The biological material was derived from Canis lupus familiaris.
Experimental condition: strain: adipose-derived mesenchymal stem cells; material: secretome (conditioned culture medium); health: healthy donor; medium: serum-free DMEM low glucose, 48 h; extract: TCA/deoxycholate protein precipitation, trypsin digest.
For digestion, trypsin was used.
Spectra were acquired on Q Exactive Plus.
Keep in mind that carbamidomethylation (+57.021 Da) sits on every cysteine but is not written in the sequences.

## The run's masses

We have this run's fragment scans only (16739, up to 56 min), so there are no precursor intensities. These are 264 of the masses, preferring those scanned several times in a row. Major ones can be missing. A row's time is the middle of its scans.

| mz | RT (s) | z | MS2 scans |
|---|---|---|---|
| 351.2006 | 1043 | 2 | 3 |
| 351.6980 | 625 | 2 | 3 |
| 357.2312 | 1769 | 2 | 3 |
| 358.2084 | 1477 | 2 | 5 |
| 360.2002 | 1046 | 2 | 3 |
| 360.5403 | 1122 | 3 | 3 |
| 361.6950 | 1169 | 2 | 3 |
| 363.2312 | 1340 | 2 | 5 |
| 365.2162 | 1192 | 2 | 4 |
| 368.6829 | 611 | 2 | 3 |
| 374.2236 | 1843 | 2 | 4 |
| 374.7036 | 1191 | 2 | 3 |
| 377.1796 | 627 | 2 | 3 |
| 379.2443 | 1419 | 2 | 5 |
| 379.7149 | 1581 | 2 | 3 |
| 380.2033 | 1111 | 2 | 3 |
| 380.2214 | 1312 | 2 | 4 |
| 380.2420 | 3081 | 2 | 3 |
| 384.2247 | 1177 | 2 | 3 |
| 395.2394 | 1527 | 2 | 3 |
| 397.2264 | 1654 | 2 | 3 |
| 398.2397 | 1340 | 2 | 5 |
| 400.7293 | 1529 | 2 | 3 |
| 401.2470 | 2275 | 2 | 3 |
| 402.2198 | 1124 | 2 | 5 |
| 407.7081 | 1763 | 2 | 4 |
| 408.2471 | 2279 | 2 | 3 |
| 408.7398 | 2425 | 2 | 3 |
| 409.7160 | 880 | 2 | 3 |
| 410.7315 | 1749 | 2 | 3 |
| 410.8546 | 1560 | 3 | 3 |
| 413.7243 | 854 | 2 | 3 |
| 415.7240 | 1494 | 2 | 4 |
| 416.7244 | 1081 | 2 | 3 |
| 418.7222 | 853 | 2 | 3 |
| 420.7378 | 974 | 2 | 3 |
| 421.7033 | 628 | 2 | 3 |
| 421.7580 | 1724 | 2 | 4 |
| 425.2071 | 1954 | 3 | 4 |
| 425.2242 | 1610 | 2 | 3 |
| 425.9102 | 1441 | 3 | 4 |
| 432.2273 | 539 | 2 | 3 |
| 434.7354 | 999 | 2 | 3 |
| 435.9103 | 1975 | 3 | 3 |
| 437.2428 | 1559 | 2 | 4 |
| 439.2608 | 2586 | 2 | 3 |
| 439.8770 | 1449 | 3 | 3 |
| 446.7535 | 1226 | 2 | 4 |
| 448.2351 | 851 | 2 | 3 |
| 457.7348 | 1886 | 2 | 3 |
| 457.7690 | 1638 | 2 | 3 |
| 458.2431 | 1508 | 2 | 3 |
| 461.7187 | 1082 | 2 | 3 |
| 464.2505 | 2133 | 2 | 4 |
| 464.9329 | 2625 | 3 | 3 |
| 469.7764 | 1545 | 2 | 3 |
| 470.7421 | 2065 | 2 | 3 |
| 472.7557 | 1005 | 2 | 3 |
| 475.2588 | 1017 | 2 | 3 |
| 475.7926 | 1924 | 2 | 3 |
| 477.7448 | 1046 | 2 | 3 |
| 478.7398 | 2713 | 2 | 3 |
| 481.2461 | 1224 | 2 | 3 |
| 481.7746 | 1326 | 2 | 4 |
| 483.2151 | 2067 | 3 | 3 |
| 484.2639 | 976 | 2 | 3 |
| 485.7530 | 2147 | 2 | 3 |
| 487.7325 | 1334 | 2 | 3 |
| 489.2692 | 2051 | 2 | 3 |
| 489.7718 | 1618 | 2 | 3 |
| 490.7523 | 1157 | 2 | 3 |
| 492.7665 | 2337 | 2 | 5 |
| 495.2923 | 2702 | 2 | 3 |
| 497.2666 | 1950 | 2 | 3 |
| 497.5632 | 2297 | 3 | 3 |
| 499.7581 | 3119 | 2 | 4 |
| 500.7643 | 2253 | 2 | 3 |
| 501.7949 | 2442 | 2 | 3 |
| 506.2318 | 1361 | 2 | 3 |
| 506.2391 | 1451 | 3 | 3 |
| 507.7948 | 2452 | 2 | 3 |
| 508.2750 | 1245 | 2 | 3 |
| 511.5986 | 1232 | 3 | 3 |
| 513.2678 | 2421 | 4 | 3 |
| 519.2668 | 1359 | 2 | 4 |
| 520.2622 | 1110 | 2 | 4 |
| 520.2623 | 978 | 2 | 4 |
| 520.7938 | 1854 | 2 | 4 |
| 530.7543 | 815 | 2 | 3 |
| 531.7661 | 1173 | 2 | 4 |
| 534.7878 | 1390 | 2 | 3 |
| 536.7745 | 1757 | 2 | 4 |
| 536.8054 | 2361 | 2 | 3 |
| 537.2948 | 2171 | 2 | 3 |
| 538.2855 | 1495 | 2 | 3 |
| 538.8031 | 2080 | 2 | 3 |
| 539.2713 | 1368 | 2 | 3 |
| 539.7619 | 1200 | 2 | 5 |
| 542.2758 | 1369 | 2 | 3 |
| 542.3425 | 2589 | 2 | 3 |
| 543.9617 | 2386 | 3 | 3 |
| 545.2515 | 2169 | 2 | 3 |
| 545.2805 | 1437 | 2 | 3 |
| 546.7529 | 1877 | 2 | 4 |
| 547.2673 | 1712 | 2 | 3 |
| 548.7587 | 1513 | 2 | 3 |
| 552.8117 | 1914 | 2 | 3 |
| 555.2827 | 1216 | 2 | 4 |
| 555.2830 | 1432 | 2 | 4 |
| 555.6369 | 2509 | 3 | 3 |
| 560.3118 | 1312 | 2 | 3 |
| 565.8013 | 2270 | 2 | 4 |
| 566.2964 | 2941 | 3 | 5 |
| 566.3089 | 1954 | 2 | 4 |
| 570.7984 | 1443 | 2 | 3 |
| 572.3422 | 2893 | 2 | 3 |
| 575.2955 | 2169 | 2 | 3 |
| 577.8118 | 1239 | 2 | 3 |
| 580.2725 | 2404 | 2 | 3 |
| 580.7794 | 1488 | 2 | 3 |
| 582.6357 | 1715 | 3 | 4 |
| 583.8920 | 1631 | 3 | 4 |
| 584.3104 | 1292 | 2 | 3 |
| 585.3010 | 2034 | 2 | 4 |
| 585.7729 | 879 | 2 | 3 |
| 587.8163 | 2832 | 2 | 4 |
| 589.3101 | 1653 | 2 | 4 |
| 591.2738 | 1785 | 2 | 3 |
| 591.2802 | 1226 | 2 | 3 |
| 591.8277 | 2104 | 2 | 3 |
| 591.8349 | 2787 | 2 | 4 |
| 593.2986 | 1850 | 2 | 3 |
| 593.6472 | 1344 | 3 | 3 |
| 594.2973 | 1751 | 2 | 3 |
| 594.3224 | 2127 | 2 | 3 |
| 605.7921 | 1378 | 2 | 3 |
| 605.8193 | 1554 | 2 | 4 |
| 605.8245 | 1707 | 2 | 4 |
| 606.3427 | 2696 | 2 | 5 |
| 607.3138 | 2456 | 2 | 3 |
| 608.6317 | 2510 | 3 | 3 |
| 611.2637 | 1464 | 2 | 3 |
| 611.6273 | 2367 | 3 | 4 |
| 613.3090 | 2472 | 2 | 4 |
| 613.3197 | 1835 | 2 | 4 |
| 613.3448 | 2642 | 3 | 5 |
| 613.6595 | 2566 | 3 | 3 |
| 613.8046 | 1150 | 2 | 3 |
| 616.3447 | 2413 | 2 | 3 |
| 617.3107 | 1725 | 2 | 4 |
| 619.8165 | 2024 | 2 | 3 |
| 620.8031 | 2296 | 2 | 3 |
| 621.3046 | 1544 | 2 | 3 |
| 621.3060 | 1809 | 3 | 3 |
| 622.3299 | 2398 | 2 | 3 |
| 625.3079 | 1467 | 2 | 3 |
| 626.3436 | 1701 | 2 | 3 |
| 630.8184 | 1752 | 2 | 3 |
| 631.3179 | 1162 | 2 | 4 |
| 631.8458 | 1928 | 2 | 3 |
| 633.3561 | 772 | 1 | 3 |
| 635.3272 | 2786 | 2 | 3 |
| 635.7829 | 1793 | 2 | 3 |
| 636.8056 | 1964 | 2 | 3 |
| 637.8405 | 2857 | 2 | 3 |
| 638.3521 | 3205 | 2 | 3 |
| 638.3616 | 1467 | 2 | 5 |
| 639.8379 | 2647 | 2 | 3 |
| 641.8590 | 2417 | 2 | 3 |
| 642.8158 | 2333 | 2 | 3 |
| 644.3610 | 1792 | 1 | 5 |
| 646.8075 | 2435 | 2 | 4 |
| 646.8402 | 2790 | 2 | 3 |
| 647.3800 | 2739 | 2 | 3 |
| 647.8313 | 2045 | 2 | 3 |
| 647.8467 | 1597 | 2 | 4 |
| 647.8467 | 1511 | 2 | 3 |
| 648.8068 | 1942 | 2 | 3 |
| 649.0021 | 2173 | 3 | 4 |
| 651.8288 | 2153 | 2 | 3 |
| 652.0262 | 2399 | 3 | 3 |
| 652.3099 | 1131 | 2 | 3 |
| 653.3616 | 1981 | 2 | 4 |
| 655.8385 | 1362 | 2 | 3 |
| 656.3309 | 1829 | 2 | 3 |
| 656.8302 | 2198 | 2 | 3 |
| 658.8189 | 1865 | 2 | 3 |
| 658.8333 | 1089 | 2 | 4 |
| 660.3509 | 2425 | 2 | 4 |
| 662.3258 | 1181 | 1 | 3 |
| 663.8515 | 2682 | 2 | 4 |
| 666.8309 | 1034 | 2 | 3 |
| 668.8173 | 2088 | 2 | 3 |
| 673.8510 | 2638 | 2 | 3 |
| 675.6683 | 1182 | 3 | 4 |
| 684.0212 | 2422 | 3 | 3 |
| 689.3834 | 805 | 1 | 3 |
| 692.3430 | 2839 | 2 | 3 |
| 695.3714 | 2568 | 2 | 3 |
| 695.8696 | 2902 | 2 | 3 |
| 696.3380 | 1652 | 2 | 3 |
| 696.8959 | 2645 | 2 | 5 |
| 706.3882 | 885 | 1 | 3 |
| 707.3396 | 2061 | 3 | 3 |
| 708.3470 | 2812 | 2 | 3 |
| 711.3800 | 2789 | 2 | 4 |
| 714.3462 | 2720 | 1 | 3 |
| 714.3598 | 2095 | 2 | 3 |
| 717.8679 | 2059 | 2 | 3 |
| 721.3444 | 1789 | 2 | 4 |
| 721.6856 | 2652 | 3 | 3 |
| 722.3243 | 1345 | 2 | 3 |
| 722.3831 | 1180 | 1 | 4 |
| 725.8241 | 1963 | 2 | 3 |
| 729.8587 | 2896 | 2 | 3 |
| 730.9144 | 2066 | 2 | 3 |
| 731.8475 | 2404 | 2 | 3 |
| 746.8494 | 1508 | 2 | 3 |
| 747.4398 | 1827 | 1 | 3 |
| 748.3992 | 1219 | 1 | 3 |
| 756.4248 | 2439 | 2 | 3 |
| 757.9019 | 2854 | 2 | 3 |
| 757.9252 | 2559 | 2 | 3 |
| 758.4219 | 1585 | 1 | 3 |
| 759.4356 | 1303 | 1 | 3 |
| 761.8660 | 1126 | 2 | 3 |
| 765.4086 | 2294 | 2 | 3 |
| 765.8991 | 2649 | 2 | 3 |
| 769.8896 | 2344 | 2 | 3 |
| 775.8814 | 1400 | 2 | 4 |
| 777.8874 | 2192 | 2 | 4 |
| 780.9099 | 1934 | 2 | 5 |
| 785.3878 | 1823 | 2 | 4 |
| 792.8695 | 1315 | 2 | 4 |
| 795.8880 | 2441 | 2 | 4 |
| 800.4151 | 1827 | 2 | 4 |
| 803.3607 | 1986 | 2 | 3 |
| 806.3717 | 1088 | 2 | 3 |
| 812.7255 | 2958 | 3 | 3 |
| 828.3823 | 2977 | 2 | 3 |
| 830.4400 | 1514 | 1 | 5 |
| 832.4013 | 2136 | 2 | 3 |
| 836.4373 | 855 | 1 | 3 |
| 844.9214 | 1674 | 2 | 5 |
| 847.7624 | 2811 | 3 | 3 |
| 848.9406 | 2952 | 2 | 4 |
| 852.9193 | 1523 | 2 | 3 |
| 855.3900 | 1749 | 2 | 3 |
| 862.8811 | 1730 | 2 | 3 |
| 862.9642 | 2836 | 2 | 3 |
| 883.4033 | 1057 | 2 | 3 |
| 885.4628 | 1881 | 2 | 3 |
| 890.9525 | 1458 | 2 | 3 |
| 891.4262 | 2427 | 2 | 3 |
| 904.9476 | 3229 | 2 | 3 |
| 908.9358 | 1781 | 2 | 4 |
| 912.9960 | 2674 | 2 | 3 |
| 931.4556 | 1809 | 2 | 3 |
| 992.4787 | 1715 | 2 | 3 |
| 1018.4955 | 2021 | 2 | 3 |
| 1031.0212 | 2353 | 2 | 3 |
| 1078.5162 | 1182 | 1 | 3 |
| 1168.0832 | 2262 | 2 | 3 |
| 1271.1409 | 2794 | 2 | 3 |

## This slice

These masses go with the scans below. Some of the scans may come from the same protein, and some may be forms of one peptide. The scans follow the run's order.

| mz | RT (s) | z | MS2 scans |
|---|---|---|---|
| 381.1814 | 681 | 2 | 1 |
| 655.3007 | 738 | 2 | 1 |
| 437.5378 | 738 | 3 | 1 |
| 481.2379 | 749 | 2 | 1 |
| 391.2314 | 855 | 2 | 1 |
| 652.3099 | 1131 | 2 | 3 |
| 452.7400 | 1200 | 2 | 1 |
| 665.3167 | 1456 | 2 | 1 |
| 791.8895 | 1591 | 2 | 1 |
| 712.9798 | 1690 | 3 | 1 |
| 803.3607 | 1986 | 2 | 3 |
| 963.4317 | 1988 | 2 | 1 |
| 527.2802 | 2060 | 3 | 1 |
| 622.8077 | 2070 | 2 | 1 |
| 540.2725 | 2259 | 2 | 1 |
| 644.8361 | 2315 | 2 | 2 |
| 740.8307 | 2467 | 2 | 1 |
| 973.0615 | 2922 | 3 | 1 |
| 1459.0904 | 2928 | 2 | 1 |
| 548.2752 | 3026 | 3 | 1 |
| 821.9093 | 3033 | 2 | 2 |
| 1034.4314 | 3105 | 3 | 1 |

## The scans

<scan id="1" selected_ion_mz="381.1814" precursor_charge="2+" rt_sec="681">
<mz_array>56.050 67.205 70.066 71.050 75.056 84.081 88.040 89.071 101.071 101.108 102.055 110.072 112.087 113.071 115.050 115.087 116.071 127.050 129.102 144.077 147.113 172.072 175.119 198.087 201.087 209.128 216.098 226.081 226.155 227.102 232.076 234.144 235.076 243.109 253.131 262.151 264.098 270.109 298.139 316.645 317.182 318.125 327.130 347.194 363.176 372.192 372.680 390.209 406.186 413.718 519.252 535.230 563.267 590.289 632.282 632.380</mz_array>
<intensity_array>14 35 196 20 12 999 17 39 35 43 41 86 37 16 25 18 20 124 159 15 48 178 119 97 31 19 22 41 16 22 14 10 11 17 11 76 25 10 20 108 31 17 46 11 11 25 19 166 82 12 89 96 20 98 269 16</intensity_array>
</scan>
Labelled peaks:
mz,ion
101.07,immonium Q
102.06,immonium E
112.09,immonium R-NH3
144.08,a2
172.07,b2
175.12,y1
226.08,b3-NH3
243.11,b3
262.15,y2
390.21,y3
519.25,y4
590.29,y5
Candidate: GNAEQSR
Confidence: confident, 99%
Protein: Antithrombin-III (SERPINC1, P41361, Bos taurus), a common contaminant

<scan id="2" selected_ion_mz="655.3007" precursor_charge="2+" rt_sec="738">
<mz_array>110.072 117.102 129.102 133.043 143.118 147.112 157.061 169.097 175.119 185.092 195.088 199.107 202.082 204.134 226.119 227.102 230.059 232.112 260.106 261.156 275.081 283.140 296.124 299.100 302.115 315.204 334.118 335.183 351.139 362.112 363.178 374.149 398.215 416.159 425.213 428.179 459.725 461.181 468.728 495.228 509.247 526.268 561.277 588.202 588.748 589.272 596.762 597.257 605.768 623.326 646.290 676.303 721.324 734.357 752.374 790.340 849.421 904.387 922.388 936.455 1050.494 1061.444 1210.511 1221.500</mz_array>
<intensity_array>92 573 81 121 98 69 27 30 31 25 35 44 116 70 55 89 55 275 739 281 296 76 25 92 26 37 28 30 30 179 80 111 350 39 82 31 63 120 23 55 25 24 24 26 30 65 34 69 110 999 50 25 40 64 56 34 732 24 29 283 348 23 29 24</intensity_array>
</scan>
Labelled peaks:
mz,ion
110.07,immonium H
129.10,y1-H2O
133.04,immonium C(cam)
147.11,y1
185.09,int. SP
195.09,int. HG
199.11,int. PE-CO
202.08,int. NS
204.13,y2
226.12,int. PQ
227.10,int. PE
232.11,a2
260.11,b2
261.16,y3
275.08,int. CN
362.11,int. CNS
363.18,int. PQH
374.15,b3
398.22,y4
425.21,y8++
428.18,int. NSPE
459.73,y9-H2O++
461.18,b4
468.73,y9++
509.25,y5-NH3
526.27,y5
589.27,int. PEPQH
596.76,y11-H2O++
597.26,y11-NH3++
605.77,y11++
623.33,y6
646.29,parent-H2O++
734.36,y7-H2O
752.37,y7
849.42,y8
936.46,y9
1050.49,y10
Candidate: VCNSPEPQHGGK
Confidence: confident, 99%
Protein: Thrombospondin-2 (THBS2, A0A8I3NB75)

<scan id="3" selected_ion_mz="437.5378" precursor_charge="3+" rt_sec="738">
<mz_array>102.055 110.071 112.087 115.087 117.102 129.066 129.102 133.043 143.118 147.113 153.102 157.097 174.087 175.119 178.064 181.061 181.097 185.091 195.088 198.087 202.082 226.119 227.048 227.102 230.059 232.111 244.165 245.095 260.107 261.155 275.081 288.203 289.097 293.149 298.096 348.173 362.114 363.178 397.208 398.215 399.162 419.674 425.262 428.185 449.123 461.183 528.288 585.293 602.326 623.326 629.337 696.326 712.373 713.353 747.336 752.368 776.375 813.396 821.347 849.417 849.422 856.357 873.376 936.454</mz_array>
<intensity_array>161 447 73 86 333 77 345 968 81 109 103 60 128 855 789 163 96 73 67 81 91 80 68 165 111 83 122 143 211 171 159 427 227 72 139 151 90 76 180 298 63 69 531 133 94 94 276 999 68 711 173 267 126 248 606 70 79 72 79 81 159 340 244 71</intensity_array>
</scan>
Labelled peaks:
mz,ion
102.06,immonium E
110.07,immonium H
129.10,y1-H2O
133.04,immonium C(cam)
147.11,y1
232.11,a2
260.11,b2
261.16,y3
398.22,y4
461.18,b4
623.33,y6
752.37,y7
849.42,y8
936.45,y9
Candidate: VCNSPEPQHGGK with an M+1 precursor
Confidence: confident, 99%
Protein: Thrombospondin-2 (THBS2, A0A8I3NB75)

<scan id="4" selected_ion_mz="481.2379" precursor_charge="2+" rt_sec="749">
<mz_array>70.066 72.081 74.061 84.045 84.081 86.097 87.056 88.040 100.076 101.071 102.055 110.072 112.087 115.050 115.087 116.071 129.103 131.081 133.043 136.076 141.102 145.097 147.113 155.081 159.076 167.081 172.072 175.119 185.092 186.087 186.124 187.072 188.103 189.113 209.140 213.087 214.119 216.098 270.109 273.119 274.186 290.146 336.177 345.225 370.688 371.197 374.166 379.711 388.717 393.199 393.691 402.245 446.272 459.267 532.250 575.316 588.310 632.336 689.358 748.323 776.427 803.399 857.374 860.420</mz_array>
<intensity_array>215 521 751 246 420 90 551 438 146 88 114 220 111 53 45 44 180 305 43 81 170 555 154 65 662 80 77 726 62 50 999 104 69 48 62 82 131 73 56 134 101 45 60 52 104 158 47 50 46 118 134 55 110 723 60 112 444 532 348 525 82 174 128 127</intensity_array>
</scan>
Labelled peaks:
mz,ion
72.08,immonium V
74.06,a1
84.05,immonium E-H2O
87.06,immonium N
101.07,immonium Q
102.06,immonium E
112.09,immonium R-NH3
131.08,a2
159.08,b2
172.07,int. GN
175.12,y1
186.09,int. GQ
187.07,int. EG
188.10,int. NT-CO
216.10,int. NT
273.12,b3
274.19,y2
336.18,y6-H2O++
374.17,b4
393.20,y7-H2O++
393.69,y7-NH3++
402.25,y3
459.27,y4
588.31,y5
689.36,y6
803.40,y7
860.42,y8
Candidate: TGNTEGQVR
Confidence: confident, 99%
Protein: Thrombospondin-2 (THBS2, A0A8I3NB75)

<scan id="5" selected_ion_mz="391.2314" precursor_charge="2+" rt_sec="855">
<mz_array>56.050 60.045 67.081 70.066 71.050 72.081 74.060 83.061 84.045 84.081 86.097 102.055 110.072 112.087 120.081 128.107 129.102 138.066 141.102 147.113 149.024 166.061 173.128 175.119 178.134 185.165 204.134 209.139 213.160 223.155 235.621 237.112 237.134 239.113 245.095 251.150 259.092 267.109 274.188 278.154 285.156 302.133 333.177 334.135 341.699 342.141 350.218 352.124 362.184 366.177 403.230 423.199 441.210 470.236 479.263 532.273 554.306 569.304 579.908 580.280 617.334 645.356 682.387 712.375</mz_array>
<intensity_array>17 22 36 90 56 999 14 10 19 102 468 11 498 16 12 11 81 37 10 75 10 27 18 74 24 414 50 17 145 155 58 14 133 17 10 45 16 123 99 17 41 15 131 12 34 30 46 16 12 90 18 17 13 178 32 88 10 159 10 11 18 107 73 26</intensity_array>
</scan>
Labelled peaks:
mz,ion
72.08,immonium V
84.05,immonium E-H2O
84.08,immonium K-NH3
86.10,immonium L/I
102.06,immonium E
110.07,immonium H
129.10,y1-H2O
147.11,y1
185.17,a2
204.13,y2
209.14,int. VH-CO
213.16,b2
235.62,y4++
237.13,int. VH
239.11,int. HE-CO
267.11,int. HE
285.16,y5++
333.18,y3
341.70,y6++
350.22,int. LVH
366.18,int. VHE
423.20,int. VHEG
470.24,y4
479.26,int. LVHE
569.30,y5
682.39,y6
Candidate: VLVHEGK
Confidence: confident, 99%
Protein: Thrombospondin-2 (THBS2, A0A8I3NB75)

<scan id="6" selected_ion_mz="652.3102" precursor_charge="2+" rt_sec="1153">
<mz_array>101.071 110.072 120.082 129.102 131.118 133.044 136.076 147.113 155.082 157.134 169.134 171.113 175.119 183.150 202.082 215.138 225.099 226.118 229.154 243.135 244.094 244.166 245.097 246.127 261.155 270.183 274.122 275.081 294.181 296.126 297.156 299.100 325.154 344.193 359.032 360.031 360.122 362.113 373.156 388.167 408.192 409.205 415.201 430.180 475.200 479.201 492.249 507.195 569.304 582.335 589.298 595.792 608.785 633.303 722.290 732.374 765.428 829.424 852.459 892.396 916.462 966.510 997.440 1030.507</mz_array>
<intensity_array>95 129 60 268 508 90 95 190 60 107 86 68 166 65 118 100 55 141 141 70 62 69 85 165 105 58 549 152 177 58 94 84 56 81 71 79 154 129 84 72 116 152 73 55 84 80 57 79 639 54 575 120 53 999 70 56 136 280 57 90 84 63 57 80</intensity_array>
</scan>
Labelled peaks:
mz,ion
101.07,immonium Q
129.10,y1-H2O
133.04,immonium C(cam)
147.11,y1
246.13,a2
261.16,y3
274.12,b2
294.18,int. PVP
344.19,y4-CH4SO
362.11,int. CNS
373.16,int. PQM[Oxidation]
388.17,b3
408.19,y4
430.18,int. PQM[Oxidation]G
475.20,b4
569.30,y6-CH4SO
633.30,y6
732.37,y7
765.43,y8-CH4SO
829.42,y8
852.46,y9-CH4SO
916.46,y9
1030.51,y10
Candidate: LCNSPVPQM[Oxidation]GGK
Confidence: confident, 99%
Protein: Thrombospondin-2 (THBS2, A0A8I3NB75)

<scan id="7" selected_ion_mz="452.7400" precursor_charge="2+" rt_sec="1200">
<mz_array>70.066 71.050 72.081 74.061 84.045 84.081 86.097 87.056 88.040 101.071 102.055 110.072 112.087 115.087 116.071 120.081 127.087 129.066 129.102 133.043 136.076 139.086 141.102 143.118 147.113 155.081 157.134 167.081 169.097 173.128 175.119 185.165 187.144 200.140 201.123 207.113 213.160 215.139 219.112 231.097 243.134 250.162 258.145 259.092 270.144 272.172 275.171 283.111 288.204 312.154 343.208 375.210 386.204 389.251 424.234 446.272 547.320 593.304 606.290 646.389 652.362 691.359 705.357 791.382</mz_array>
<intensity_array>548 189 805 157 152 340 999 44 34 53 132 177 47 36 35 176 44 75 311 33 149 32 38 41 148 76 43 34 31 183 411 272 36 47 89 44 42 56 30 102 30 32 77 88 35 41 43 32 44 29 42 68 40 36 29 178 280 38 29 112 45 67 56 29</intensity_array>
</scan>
Labelled peaks:
mz,ion
72.08,immonium V
74.06,immonium T
84.05,immonium E-H2O
86.10,immonium L/I
102.06,a1
112.09,immonium R-NH3
173.13,int. VT-CO
175.12,y1
187.14,int. TL-CO
201.12,int. VT
215.14,int. TL
231.10,a2
258.15,int. VTG
259.09,b2
288.20,y2
389.25,y3
446.27,y4
547.32,y5
646.39,y6
Candidate: EEVTGTLR
Confidence: confident, 99%
Protein: Talin 1 (TLN1, A0A8C0SER8)

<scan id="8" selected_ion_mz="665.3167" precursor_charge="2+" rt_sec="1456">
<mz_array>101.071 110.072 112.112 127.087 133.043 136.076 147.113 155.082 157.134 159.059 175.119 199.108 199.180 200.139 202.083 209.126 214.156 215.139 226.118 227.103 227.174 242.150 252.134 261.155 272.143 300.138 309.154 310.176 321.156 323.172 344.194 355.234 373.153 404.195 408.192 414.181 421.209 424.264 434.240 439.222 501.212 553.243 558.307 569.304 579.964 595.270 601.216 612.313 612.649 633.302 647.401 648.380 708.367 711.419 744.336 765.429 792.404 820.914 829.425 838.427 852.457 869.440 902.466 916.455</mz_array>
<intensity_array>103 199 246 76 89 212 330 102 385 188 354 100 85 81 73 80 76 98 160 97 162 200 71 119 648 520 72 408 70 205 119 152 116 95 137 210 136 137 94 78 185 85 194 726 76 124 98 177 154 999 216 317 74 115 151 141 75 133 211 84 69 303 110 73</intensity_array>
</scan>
Compared with scan 6, the neutral mass is about 26.01 Da heavier. Shared peaks include that scan's y1, y3, y4, y6, y8 and y9. Shifted by that mass: that scan's b2 to 300.14, b3 to 414.18, b4 to 501.21.
Labelled peaks:
mz,ion
101.07,immonium Q
112.11,a1
133.04,immonium C(cam)
147.11,y1
261.16,y3
272.14,a2
300.14,b2
344.19,y4-CH4SO
373.15,int. PQM[Oxidation]
408.19,y4
414.18,b3
501.21,b4
569.30,y6-CH4SO
633.30,y6
765.43,y8-CH4SO
829.43,y8
852.46,y9-CH4SO
916.46,y9
Candidate: [Delta:H(2)C(2)]-LCNSPVPQM[Oxidation]GGK
Confidence: probable, 90%
Protein: Thrombospondin-2 (THBS2, A0A8I3NB75)

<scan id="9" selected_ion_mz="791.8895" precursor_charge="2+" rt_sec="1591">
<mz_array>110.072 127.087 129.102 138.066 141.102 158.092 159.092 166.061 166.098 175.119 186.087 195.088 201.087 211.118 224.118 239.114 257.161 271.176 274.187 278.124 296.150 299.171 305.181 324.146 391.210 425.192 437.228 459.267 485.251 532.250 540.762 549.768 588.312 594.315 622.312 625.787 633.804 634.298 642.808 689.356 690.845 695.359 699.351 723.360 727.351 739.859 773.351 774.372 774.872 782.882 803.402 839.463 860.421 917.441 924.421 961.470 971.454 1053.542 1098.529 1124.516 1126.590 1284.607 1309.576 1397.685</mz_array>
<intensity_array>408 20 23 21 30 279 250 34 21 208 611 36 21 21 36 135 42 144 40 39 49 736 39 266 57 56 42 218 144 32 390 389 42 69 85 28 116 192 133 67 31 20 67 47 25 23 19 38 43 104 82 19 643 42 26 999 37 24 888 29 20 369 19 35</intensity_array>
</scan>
Compared with scan 4, this peptide measures about 621.30 Da heavier. Shared peaks include scan 4's y1, y2, y4, y5, y6, y7 and y8.
Labelled peaks:
mz,ion
110.07,immonium H
158.09,a2
159.09,immonium W
175.12,y1
186.09,b2
211.12,int. HT-CO
239.11,int. HT
257.16,y2-NH3
271.18,a3
274.19,y2
296.15,int. WH-CO
299.17,b3
324.15,int. WH
425.19,int. WHT
437.23,int. LWH
459.27,y4
485.25,b4
540.76,y10-H2O++
549.77,y10++
588.31,y5
594.32,a5
622.31,b5
633.80,y11-H2O++
634.30,y11-NH3++
642.81,y11++
689.36,y6
695.36,a6
699.35,y12++
723.36,b6
782.88,parent-H2O++
803.40,y7
860.42,y8
961.47,y9
1098.53,y10
1124.52,b10
1284.61,y11
1397.69,y12
Candidate: NALWHTGNTEGQVR
Confidence: confident, 99%
Protein: Thrombospondin-2 (THBS2, A0A8I3NB75)

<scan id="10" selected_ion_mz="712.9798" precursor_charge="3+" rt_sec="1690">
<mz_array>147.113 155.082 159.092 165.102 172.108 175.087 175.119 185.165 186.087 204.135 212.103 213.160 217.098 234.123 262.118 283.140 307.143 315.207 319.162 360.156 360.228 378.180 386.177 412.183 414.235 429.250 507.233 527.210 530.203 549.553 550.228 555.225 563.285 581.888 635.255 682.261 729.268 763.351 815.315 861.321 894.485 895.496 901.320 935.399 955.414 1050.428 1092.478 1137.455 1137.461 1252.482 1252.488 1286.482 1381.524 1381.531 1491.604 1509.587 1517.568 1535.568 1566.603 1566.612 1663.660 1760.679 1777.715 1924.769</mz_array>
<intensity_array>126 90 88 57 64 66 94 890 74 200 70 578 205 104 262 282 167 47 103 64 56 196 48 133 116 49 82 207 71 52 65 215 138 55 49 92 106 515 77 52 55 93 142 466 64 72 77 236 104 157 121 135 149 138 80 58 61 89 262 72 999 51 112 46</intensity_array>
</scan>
Labelled peaks:
mz,ion
147.11,y1
155.08,int. PG
185.17,a2
186.09,int. GQ
212.10,int. NP
213.16,b2
234.12,int. FN-CO
262.12,int. FN
283.14,int. PGQ
307.14,y2
360.23,b3
378.18,y3
386.18,int. GDGR
412.18,int. PGQE
527.21,int. PGQED
550.23,y5
682.26,y13-H2O++
763.35,y7
935.40,y9
1050.43,y10
1137.46,y11
1252.49,y12
1381.53,y13
1509.59,y14
1566.61,y15
1663.66,y16
1760.68,y17-NH3
1777.72,y17
1924.77,y18
Candidate: LVFNPGQEDSDGDGRGDACK
Confidence: confident, 99%
Protein: Thrombospondin-2 (THBS2, A0A8I3NB75)

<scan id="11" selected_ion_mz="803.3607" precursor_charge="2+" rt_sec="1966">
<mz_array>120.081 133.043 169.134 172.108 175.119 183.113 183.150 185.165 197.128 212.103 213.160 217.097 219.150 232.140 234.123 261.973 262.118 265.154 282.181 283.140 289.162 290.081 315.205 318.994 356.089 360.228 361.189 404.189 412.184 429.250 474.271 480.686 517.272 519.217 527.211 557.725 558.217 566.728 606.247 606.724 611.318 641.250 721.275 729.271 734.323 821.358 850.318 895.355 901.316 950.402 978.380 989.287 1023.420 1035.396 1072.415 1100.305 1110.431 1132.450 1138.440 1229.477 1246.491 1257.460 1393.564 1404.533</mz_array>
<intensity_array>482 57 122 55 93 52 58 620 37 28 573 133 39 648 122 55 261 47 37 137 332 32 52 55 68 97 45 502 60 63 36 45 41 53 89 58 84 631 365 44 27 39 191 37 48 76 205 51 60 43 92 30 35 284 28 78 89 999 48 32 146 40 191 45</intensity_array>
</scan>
Compared with scan 10, this peptide measures about 531.21 Da lighter. The peaks in common include scan 10's b2 and b3. Shifted by that mass: that scan's y7 to 232.14 (y2 here), y9 to 404.19 (y4 here), y10 to 519.22 (y5 here), y11 to 606.25 (y6 here), y12 to 721.28 (y7 here).
Labelled peaks:
mz,ion
120.08,immonium F
175.12,y1
185.17,a2
212.10,int. NP
213.16,b2
232.14,y2
234.12,int. FN-CO
262.12,int. FN
283.14,int. PGQ
360.23,b3
361.19,int. VFN
404.19,y4
412.18,int. PGQE
474.27,b4
480.69,y9-H2O++
519.22,y5
527.21,int. PGQED
557.73,y11-H2O++
558.22,y11-NH3++
566.73,y11++
606.25,y6
611.32,b6-NH3
721.28,y7
850.32,y8
978.38,y9
1035.40,y10
1132.45,y11
1229.48,y12-NH3
1246.49,y12
1393.56,y13
Candidate: LVFNPGQEDSDGDGR
Confidence: confident, 99%
Protein: Thrombospondin-2 (THBS2, A0A8I3NB75)

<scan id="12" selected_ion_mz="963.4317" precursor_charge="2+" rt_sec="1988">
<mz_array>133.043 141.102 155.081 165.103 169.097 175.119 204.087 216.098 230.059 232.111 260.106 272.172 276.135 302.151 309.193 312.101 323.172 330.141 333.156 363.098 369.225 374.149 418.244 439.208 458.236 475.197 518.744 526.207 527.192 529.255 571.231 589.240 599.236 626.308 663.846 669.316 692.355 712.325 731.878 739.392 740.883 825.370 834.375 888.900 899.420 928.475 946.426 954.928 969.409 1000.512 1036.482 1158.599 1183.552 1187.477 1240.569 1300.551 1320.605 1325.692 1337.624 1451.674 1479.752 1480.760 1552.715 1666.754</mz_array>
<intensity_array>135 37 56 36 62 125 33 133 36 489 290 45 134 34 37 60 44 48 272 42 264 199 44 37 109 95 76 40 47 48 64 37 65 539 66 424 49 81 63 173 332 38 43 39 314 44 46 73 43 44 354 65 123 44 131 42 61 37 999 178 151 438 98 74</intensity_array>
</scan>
Labelled peaks:
mz,ion
133.04,a1
155.08,int. PG
175.12,y1
216.10,int. NT
232.11,a2
260.11,b2
272.17,y2
302.15,int. PGF
330.14,int. NTN
369.23,y3
374.15,b3
439.21,int. PGFH
475.20,b4
518.74,y8++
529.26,y4
571.23,b5-H2O
589.24,b5
599.24,int. PGFHC
626.31,y5
669.32,y11++
712.33,int. PGFHCL
739.39,y6
825.37,y14-NH3++
899.42,y7
954.93,parent-NH3++
1036.48,y8
1183.55,y9
1187.48,b10
1240.57,y10
1300.55,b11
1320.61,y11-NH3
1337.62,y11
1451.67,y12
1552.72,y13
1666.75,y14
Candidate: CVNTNPGFHCLPCPPR
Confidence: confident, 99%
Protein: Thrombospondin-2 (THBS2, A0A8I3NB75)

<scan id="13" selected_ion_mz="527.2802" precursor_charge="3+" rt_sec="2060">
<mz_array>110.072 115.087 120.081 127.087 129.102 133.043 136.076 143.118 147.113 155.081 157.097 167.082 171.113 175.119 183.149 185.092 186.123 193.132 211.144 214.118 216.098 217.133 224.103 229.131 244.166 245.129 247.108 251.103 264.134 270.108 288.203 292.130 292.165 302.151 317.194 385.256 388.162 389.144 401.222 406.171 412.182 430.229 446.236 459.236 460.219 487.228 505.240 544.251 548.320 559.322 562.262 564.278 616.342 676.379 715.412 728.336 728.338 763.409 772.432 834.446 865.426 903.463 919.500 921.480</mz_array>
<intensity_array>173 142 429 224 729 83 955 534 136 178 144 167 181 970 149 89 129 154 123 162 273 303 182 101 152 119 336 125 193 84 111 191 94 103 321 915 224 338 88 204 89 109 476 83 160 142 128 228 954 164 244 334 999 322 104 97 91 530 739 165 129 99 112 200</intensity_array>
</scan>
Labelled peaks:
mz,ion
120.08,immonium F
136.08,immonium Y
175.12,y1
214.12,int. GVG
229.13,y2-NH3
292.17,b2
302.15,int. PFG
317.19,y3
401.22,int. PFGV
430.23,y13+++
446.24,y4
460.22,int. SQPF
559.32,y5
564.28,b5
616.34,y6
715.41,y7
772.43,y8
865.43,b8
919.50,y9
Candidate: YKGSQPFGVGLEAAR
Confidence: confident, 99%
Protein: Thrombospondin-2 (THBS2, A0A8I3NB75)

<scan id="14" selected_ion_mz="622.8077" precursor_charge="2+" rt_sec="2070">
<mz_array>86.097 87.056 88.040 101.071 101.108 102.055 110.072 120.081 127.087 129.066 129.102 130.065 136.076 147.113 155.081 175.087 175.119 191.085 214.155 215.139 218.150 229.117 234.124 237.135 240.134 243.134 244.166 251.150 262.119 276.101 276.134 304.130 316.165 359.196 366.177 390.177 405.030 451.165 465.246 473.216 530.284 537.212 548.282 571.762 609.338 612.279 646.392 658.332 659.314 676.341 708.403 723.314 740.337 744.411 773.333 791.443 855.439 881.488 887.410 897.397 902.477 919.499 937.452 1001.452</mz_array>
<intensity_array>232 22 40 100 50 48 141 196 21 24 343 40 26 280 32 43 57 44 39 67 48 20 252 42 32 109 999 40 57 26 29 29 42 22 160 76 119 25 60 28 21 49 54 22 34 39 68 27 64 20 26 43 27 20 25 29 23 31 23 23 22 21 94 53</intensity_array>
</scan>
Labelled peaks:
mz,ion
86.10,immonium L/I
87.06,a1
88.04,immonium D
101.07,immonium Q
101.11,immonium K
110.07,immonium H
120.08,immonium F
129.10,y1-H2O
147.11,y1
229.12,int. LD
234.12,a2
237.14,int. VH
244.17,y2
251.15,int. HL
262.12,b2
276.10,int. QM[Oxidation]
276.13,int. FQ
359.20,y3
366.18,int. HLD
390.18,b3
465.25,int. VHLD
473.22,b4-CH4SO
537.21,b4
609.34,y5
708.40,y6
773.33,b6
791.44,y7-CH4SO
855.44,y7
919.50,y8-CH4SO
937.45,b8-CH4SO
1001.45,b8
Candidate: NFQM[Oxidation]VHLDPK
Confidence: confident, 99%
Protein: Thrombospondin-2 (THBS2, A0A8I3NB75)

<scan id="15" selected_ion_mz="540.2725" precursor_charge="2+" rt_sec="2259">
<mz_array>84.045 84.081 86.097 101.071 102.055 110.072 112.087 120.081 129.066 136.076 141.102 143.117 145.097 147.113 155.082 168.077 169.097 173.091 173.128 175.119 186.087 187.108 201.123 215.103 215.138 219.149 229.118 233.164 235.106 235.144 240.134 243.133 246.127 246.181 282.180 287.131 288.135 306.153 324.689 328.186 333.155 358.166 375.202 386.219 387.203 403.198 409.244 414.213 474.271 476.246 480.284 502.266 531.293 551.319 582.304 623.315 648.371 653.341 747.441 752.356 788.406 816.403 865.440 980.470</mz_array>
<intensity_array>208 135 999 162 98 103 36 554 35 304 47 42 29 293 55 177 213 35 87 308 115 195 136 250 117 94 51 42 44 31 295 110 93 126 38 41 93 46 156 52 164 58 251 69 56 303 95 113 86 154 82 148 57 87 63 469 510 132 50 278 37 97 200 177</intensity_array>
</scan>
Labelled peaks:
mz,ion
84.05,immonium E-H2O
86.10,immonium L/I
102.06,immonium E
112.09,immonium R-NH3
120.08,immonium F
145.10,int. TA-CO
155.08,int. TA-H2O
173.09,int. TA
175.12,y1
187.11,a2
201.12,int. DL-CO
215.10,b2
215.14,int. LE-CO
229.12,int. DL
243.13,int. LE
287.13,y2-NH3
328.19,b3
375.20,y3
476.25,y4
623.32,y5
752.36,y6
865.44,y7
980.47,y8
Candidate: VDLEFTAER
Confidence: confident, 99%
Protein: Retinoic acid receptor responder 1 (RARRES1, A0A8P0SSU5)

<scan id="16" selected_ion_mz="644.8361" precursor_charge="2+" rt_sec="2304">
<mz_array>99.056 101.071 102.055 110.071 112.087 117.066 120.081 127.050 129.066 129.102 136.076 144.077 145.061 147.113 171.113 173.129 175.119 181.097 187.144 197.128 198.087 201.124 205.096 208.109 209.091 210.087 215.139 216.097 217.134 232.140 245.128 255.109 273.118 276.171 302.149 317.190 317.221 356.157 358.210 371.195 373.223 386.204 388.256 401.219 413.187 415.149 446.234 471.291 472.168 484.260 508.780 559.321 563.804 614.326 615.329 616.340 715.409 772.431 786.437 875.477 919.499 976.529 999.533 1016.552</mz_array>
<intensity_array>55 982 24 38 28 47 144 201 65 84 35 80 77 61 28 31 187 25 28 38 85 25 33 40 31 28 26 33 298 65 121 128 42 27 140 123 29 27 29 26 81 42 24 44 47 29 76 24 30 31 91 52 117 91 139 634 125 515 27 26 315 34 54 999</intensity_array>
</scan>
Against scan 13, the neutral mass is about 291.16 Da lighter. The peaks in common include scan 13's y1, y3, y4, y5, y6, y7, y8 and y9. Moved by the same mass: scan 13's b5 to 273.12 (b3 here).
Labelled peaks:
mz,ion
101.07,immonium Q
102.06,immonium E
112.09,immonium R-NH3
117.07,a2
120.08,immonium F
127.05,b2-H2O
145.06,b2
171.11,int. GL
175.12,y1
198.09,int. SQ-H2O
205.10,int. FG
216.10,int. SQ
217.13,int. PF-CO
245.13,int. PF
255.11,b3-H2O
273.12,b3
302.15,int. PFG
317.19,y3
358.21,y7++
371.20,int. GLEA
401.22,int. PFGV
446.23,y4
508.78,y10++
559.32,y5
563.80,y11-H2O++
616.34,y6
715.41,y7
772.43,y8
919.50,y9
999.53,y10-NH3
1016.55,y10
Candidate: GSQPFGVGLEAAR
Confidence: confident, 99%
Protein: Thrombospondin-2 (THBS2, A0A8I3NB75)

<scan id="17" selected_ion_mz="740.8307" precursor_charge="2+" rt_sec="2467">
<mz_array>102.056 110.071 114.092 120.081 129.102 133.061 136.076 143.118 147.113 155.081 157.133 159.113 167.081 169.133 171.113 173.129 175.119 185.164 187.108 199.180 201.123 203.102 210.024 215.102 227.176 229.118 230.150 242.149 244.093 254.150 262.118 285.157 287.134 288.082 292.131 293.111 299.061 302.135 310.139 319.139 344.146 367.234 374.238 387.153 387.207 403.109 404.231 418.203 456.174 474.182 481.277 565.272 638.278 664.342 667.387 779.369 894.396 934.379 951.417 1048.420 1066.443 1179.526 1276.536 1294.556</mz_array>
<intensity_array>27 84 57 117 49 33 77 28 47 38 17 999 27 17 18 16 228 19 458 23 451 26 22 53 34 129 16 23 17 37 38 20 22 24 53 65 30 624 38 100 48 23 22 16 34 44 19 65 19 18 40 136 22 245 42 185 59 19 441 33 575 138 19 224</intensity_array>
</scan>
Labelled peaks:
mz,ion
102.06,immonium E
120.08,immonium F
159.11,a2
175.12,y1
187.11,b2
201.12,int. DI-CO
215.10,int. VD
229.12,int. DI
244.09,int. NE
262.12,int. FN
287.13,y2-NH3
288.08,int. DGD
302.14,b3
344.15,int. DID
387.15,int. GDDV
403.11,int. DGDD
418.20,y3
565.27,y4
664.34,y5
779.37,y6
894.40,y7
951.42,y8
1066.44,y9
1179.53,y10
1276.54,y11-H2O
1294.56,y11
Candidate: SVDIDGDDVFNER
Confidence: confident, 99%
Protein: Thrombospondin-2 (THBS2, A0A8I3NB75)

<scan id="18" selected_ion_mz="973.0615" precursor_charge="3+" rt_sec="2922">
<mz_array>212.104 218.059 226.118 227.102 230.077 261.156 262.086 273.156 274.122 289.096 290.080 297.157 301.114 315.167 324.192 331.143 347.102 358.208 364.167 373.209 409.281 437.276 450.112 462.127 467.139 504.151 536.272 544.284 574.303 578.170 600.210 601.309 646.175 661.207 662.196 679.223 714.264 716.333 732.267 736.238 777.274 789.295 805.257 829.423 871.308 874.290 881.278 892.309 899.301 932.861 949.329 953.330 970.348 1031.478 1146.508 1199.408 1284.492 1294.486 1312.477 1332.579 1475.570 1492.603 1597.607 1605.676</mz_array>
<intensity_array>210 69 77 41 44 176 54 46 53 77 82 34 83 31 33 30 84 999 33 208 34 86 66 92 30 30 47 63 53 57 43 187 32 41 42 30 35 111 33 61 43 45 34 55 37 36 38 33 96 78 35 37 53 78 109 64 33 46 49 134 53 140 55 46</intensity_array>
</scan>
Labelled peaks:
mz,ion
212.10,int. PN
218.06,int. CG
230.08,int. GDG
261.16,y2
262.09,a2
274.12,int. IC
289.10,int. CQ
290.08,b2
301.11,int. AGDG
331.14,int. ICG
347.10,int. CGE
358.21,y3
450.11,b3
462.13,int. CGED
544.28,y4
578.17,b4
601.31,y5
661.21,b5-H2O
662.20,b5-NH3
679.22,b5
716.33,y6
736.24,b6
829.42,y7
871.31,a7
899.30,b7
970.35,b8
1031.48,y9
1146.51,y10
1199.41,b11
1294.49,b12-H2O
1332.58,y12
1475.57,y13-NH3
1492.60,y13
1605.68,y14
Candidate: CECQTGYAGDGLICGEDSDLDGWPNK
Confidence: confident, 99%
Protein: Thrombospondin-2 (THBS2, A0A8I3NB75)

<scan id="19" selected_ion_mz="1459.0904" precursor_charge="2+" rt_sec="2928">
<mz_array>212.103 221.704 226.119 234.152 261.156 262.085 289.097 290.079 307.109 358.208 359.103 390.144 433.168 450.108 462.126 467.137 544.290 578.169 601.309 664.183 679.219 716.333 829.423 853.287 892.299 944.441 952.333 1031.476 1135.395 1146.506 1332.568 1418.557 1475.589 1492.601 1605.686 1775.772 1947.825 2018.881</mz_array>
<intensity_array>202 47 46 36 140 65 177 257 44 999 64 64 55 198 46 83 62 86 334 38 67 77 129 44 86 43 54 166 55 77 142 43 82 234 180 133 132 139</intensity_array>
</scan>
Same neutral mass as scan 18, at another charge and at about the same time. Recurring here: that scan's y5, y6, y7, y9, y10, y12, y13 and y14.
Labelled peaks:
mz,ion
212.10,int. PN
261.16,y2
262.09,a2
289.10,int. CQ
290.08,b2
358.21,y3
390.14,int. CQT
450.11,b3
462.13,int. CGED
544.29,y4
578.17,b4
601.31,y5
679.22,b5
716.33,y6
829.42,y7
944.44,y8
952.33,b8-H2O
1031.48,y9
1146.51,y10
1332.57,y12
1475.59,y13-NH3
1492.60,y13
1605.69,y14
1775.77,y16
1947.83,y18
2018.88,y19
Candidate: CECQTGYAGDGLICGEDSDLDGWPNK
Confidence: confident, 99%
Protein: Thrombospondin-2 (THBS2, A0A8I3NB75)

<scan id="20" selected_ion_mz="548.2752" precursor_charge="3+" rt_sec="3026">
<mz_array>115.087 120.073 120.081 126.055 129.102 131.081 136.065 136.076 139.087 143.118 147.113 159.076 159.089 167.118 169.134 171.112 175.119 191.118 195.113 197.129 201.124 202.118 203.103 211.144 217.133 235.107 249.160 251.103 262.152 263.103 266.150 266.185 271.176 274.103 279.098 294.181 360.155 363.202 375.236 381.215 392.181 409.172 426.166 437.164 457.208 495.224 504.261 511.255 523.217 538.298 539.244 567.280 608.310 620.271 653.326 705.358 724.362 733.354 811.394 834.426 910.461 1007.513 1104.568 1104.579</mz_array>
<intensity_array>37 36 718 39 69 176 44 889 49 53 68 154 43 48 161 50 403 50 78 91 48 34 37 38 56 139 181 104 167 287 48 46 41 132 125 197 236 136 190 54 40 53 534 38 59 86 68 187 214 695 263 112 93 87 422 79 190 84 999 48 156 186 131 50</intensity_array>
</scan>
Labelled peaks:
mz,ion
120.08,immonium F
131.08,int. SA-CO
136.08,immonium Y
159.08,int. SA
167.12,int. PP-CO
169.13,int. PV-CO
175.12,y1
195.11,int. PP
197.13,int. PV
201.12,int. LS
211.14,int. IP
235.11,a2
251.10,int. DY-CO
262.15,y2
263.10,b2
274.10,int. SAD
279.10,int. DY
294.18,int. PPV
375.24,y3
381.22,int. PPVS
392.18,int. DYI
426.17,b3
437.16,int. SADY
504.26,y9++
538.30,y4
567.28,int. PPVSAD
653.33,y5
705.36,a6
724.36,y6
733.35,b6
811.39,y7
910.46,y8
1007.51,y9
1104.57,y10
Candidate: FDYIPPVSADYLSR
Confidence: confident, 99%
Protein: Thrombospondin-2 (THBS2, A0A8I3NB75)

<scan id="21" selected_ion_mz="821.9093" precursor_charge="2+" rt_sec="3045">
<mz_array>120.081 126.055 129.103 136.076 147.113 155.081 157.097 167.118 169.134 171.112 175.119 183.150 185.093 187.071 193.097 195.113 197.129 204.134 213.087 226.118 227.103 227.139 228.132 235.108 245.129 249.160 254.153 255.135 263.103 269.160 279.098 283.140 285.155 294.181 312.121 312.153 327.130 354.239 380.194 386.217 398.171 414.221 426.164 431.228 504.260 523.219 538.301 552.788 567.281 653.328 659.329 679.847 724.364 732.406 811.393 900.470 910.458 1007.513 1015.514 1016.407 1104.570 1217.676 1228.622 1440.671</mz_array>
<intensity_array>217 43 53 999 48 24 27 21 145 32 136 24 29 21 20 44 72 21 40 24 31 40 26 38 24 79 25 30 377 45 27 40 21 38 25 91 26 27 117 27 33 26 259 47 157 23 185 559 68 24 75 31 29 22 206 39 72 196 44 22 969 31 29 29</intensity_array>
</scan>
The same neutral mass as scan 20, in a different charge state and at about the same time. Recurring here: that scan's y4, y5, y6, y7, y8, y9, y9++ and y10.
Labelled peaks:
mz,ion
120.08,immonium F
136.08,immonium Y
167.12,int. PP-CO
169.13,int. PV-CO
175.12,y1
187.07,int. AD
195.11,int. PP
197.13,int. PV
235.11,a2
245.13,y2-NH3
263.10,b2
279.10,int. DY
294.18,int. PPV
398.17,a3
426.16,b3
504.26,y9++
538.30,y4
552.79,y10++
567.28,int. PPVSAD
653.33,y5
724.36,y6
811.39,y7
910.46,y8
1007.51,y9
1104.57,y10
Candidate: FDYIPPVSADYLSR
Confidence: confident, 99%
Protein: Thrombospondin-2 (THBS2, A0A8I3NB75)

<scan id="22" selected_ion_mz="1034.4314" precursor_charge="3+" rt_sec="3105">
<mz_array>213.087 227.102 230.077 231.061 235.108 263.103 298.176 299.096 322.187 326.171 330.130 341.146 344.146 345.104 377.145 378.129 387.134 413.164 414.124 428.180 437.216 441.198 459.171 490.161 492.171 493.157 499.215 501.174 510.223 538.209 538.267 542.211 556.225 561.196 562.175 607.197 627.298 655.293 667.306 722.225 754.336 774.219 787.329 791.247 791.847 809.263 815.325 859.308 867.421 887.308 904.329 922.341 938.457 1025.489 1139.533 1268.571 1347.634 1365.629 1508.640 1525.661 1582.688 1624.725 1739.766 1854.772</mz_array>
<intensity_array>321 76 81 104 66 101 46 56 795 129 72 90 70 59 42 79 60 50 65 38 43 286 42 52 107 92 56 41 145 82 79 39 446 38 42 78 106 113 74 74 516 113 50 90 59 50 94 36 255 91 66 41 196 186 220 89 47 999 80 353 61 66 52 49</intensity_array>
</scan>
Labelled peaks:
mz,ion
213.09,int. PD
227.10,int. PE
230.08,int. DN
231.06,b2
235.11,int. DF-CO
263.10,int. DF
298.18,int. SIP
322.19,y2
326.17,int. IPD
330.13,int. DDV
341.15,int. PEN
344.15,int. DID
345.10,int. DND
377.15,int. FDN
378.13,b3
387.13,int. CPE
428.18,int. PENS
437.22,y3
441.20,int. PDID
459.17,int. DIDD
490.16,int. DDVC
492.17,int. DFDN
493.16,b4
499.22,int. PENSA
501.17,int. CPEN
538.27,y4
556.23,int. PDIDD
607.20,b5
655.29,int. PDIDDV
667.31,y5
722.23,b6
754.34,y6
791.25,b7-H2O
809.26,b7
867.42,y7
904.33,b8-H2O
922.34,b8
938.46,y8
1025.49,y9
1139.53,y10
1268.57,y11
1365.63,y12
1508.64,y13-NH3
1525.66,y13
1624.73,y14
1739.77,y15
1854.77,y16
Candidate: DDFDNDSIPDIDDVCPENSAISETDFR
Confidence: confident, 99%
Protein: Thrombospondin-2 (THBS2, A0A8I3NB75)

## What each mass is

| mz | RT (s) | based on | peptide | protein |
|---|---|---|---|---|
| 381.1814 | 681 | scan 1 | GNAEQSR | SERPINC1 of Bos taurus, a contaminant |
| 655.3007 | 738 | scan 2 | VCNSPEPQHGGK | THBS2 |
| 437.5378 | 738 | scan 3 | VCNSPEPQHGGK with an M+1 precursor | THBS2 |
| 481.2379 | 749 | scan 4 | TGNTEGQVR | THBS2 |
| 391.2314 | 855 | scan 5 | VLVHEGK | THBS2 |
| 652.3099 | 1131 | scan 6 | LCNSPVPQM[Oxidation]GGK | THBS2 |
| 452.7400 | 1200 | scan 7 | EEVTGTLR | TLN1 |
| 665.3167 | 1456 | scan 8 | [Delta:H(2)C(2)]-LCNSPVPQM[Oxidation]GGK | THBS2 |
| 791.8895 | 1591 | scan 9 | NALWHTGNTEGQVR | THBS2 |
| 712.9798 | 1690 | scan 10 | LVFNPGQEDSDGDGRGDACK | THBS2 |
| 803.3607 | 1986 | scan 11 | LVFNPGQEDSDGDGR | THBS2 |
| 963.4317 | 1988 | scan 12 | CVNTNPGFHCLPCPPR | THBS2 |
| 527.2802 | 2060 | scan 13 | YKGSQPFGVGLEAAR | THBS2 |
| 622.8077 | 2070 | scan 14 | NFQM[Oxidation]VHLDPK | THBS2 |
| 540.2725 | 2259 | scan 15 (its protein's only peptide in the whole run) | VDLEFTAER | RARRES1 (rests on one peptide) |
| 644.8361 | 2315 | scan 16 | GSQPFGVGLEAAR | THBS2 |
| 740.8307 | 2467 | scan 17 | SVDIDGDDVFNER | THBS2 |
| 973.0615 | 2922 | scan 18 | CECQTGYAGDGLICGEDSDLDGWPNK | THBS2 |
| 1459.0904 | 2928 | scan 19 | CECQTGYAGDGLICGEDSDLDGWPNK | THBS2 |
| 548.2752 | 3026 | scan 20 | FDYIPPVSADYLSR | THBS2 |
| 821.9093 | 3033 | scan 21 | FDYIPPVSADYLSR | THBS2 |
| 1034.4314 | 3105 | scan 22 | DDFDNDSIPDIDDVCPENSAISETDFR | THBS2 |

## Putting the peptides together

- Scans 2, 3, 4, 5, 6, 8, 9, 10, 11, 12, 13, 14, 16, 17, 18, 19, 20, 21 and 22: 15 peptides of Thrombospondin-2 (THBS2, A0A8I3NB75). These scans cover residues 116-129, 518-529, 575-586, 665-695, 733-758, 855-867, 969-1025, 1135-1148 and 1180-1186 of its 1227 residues.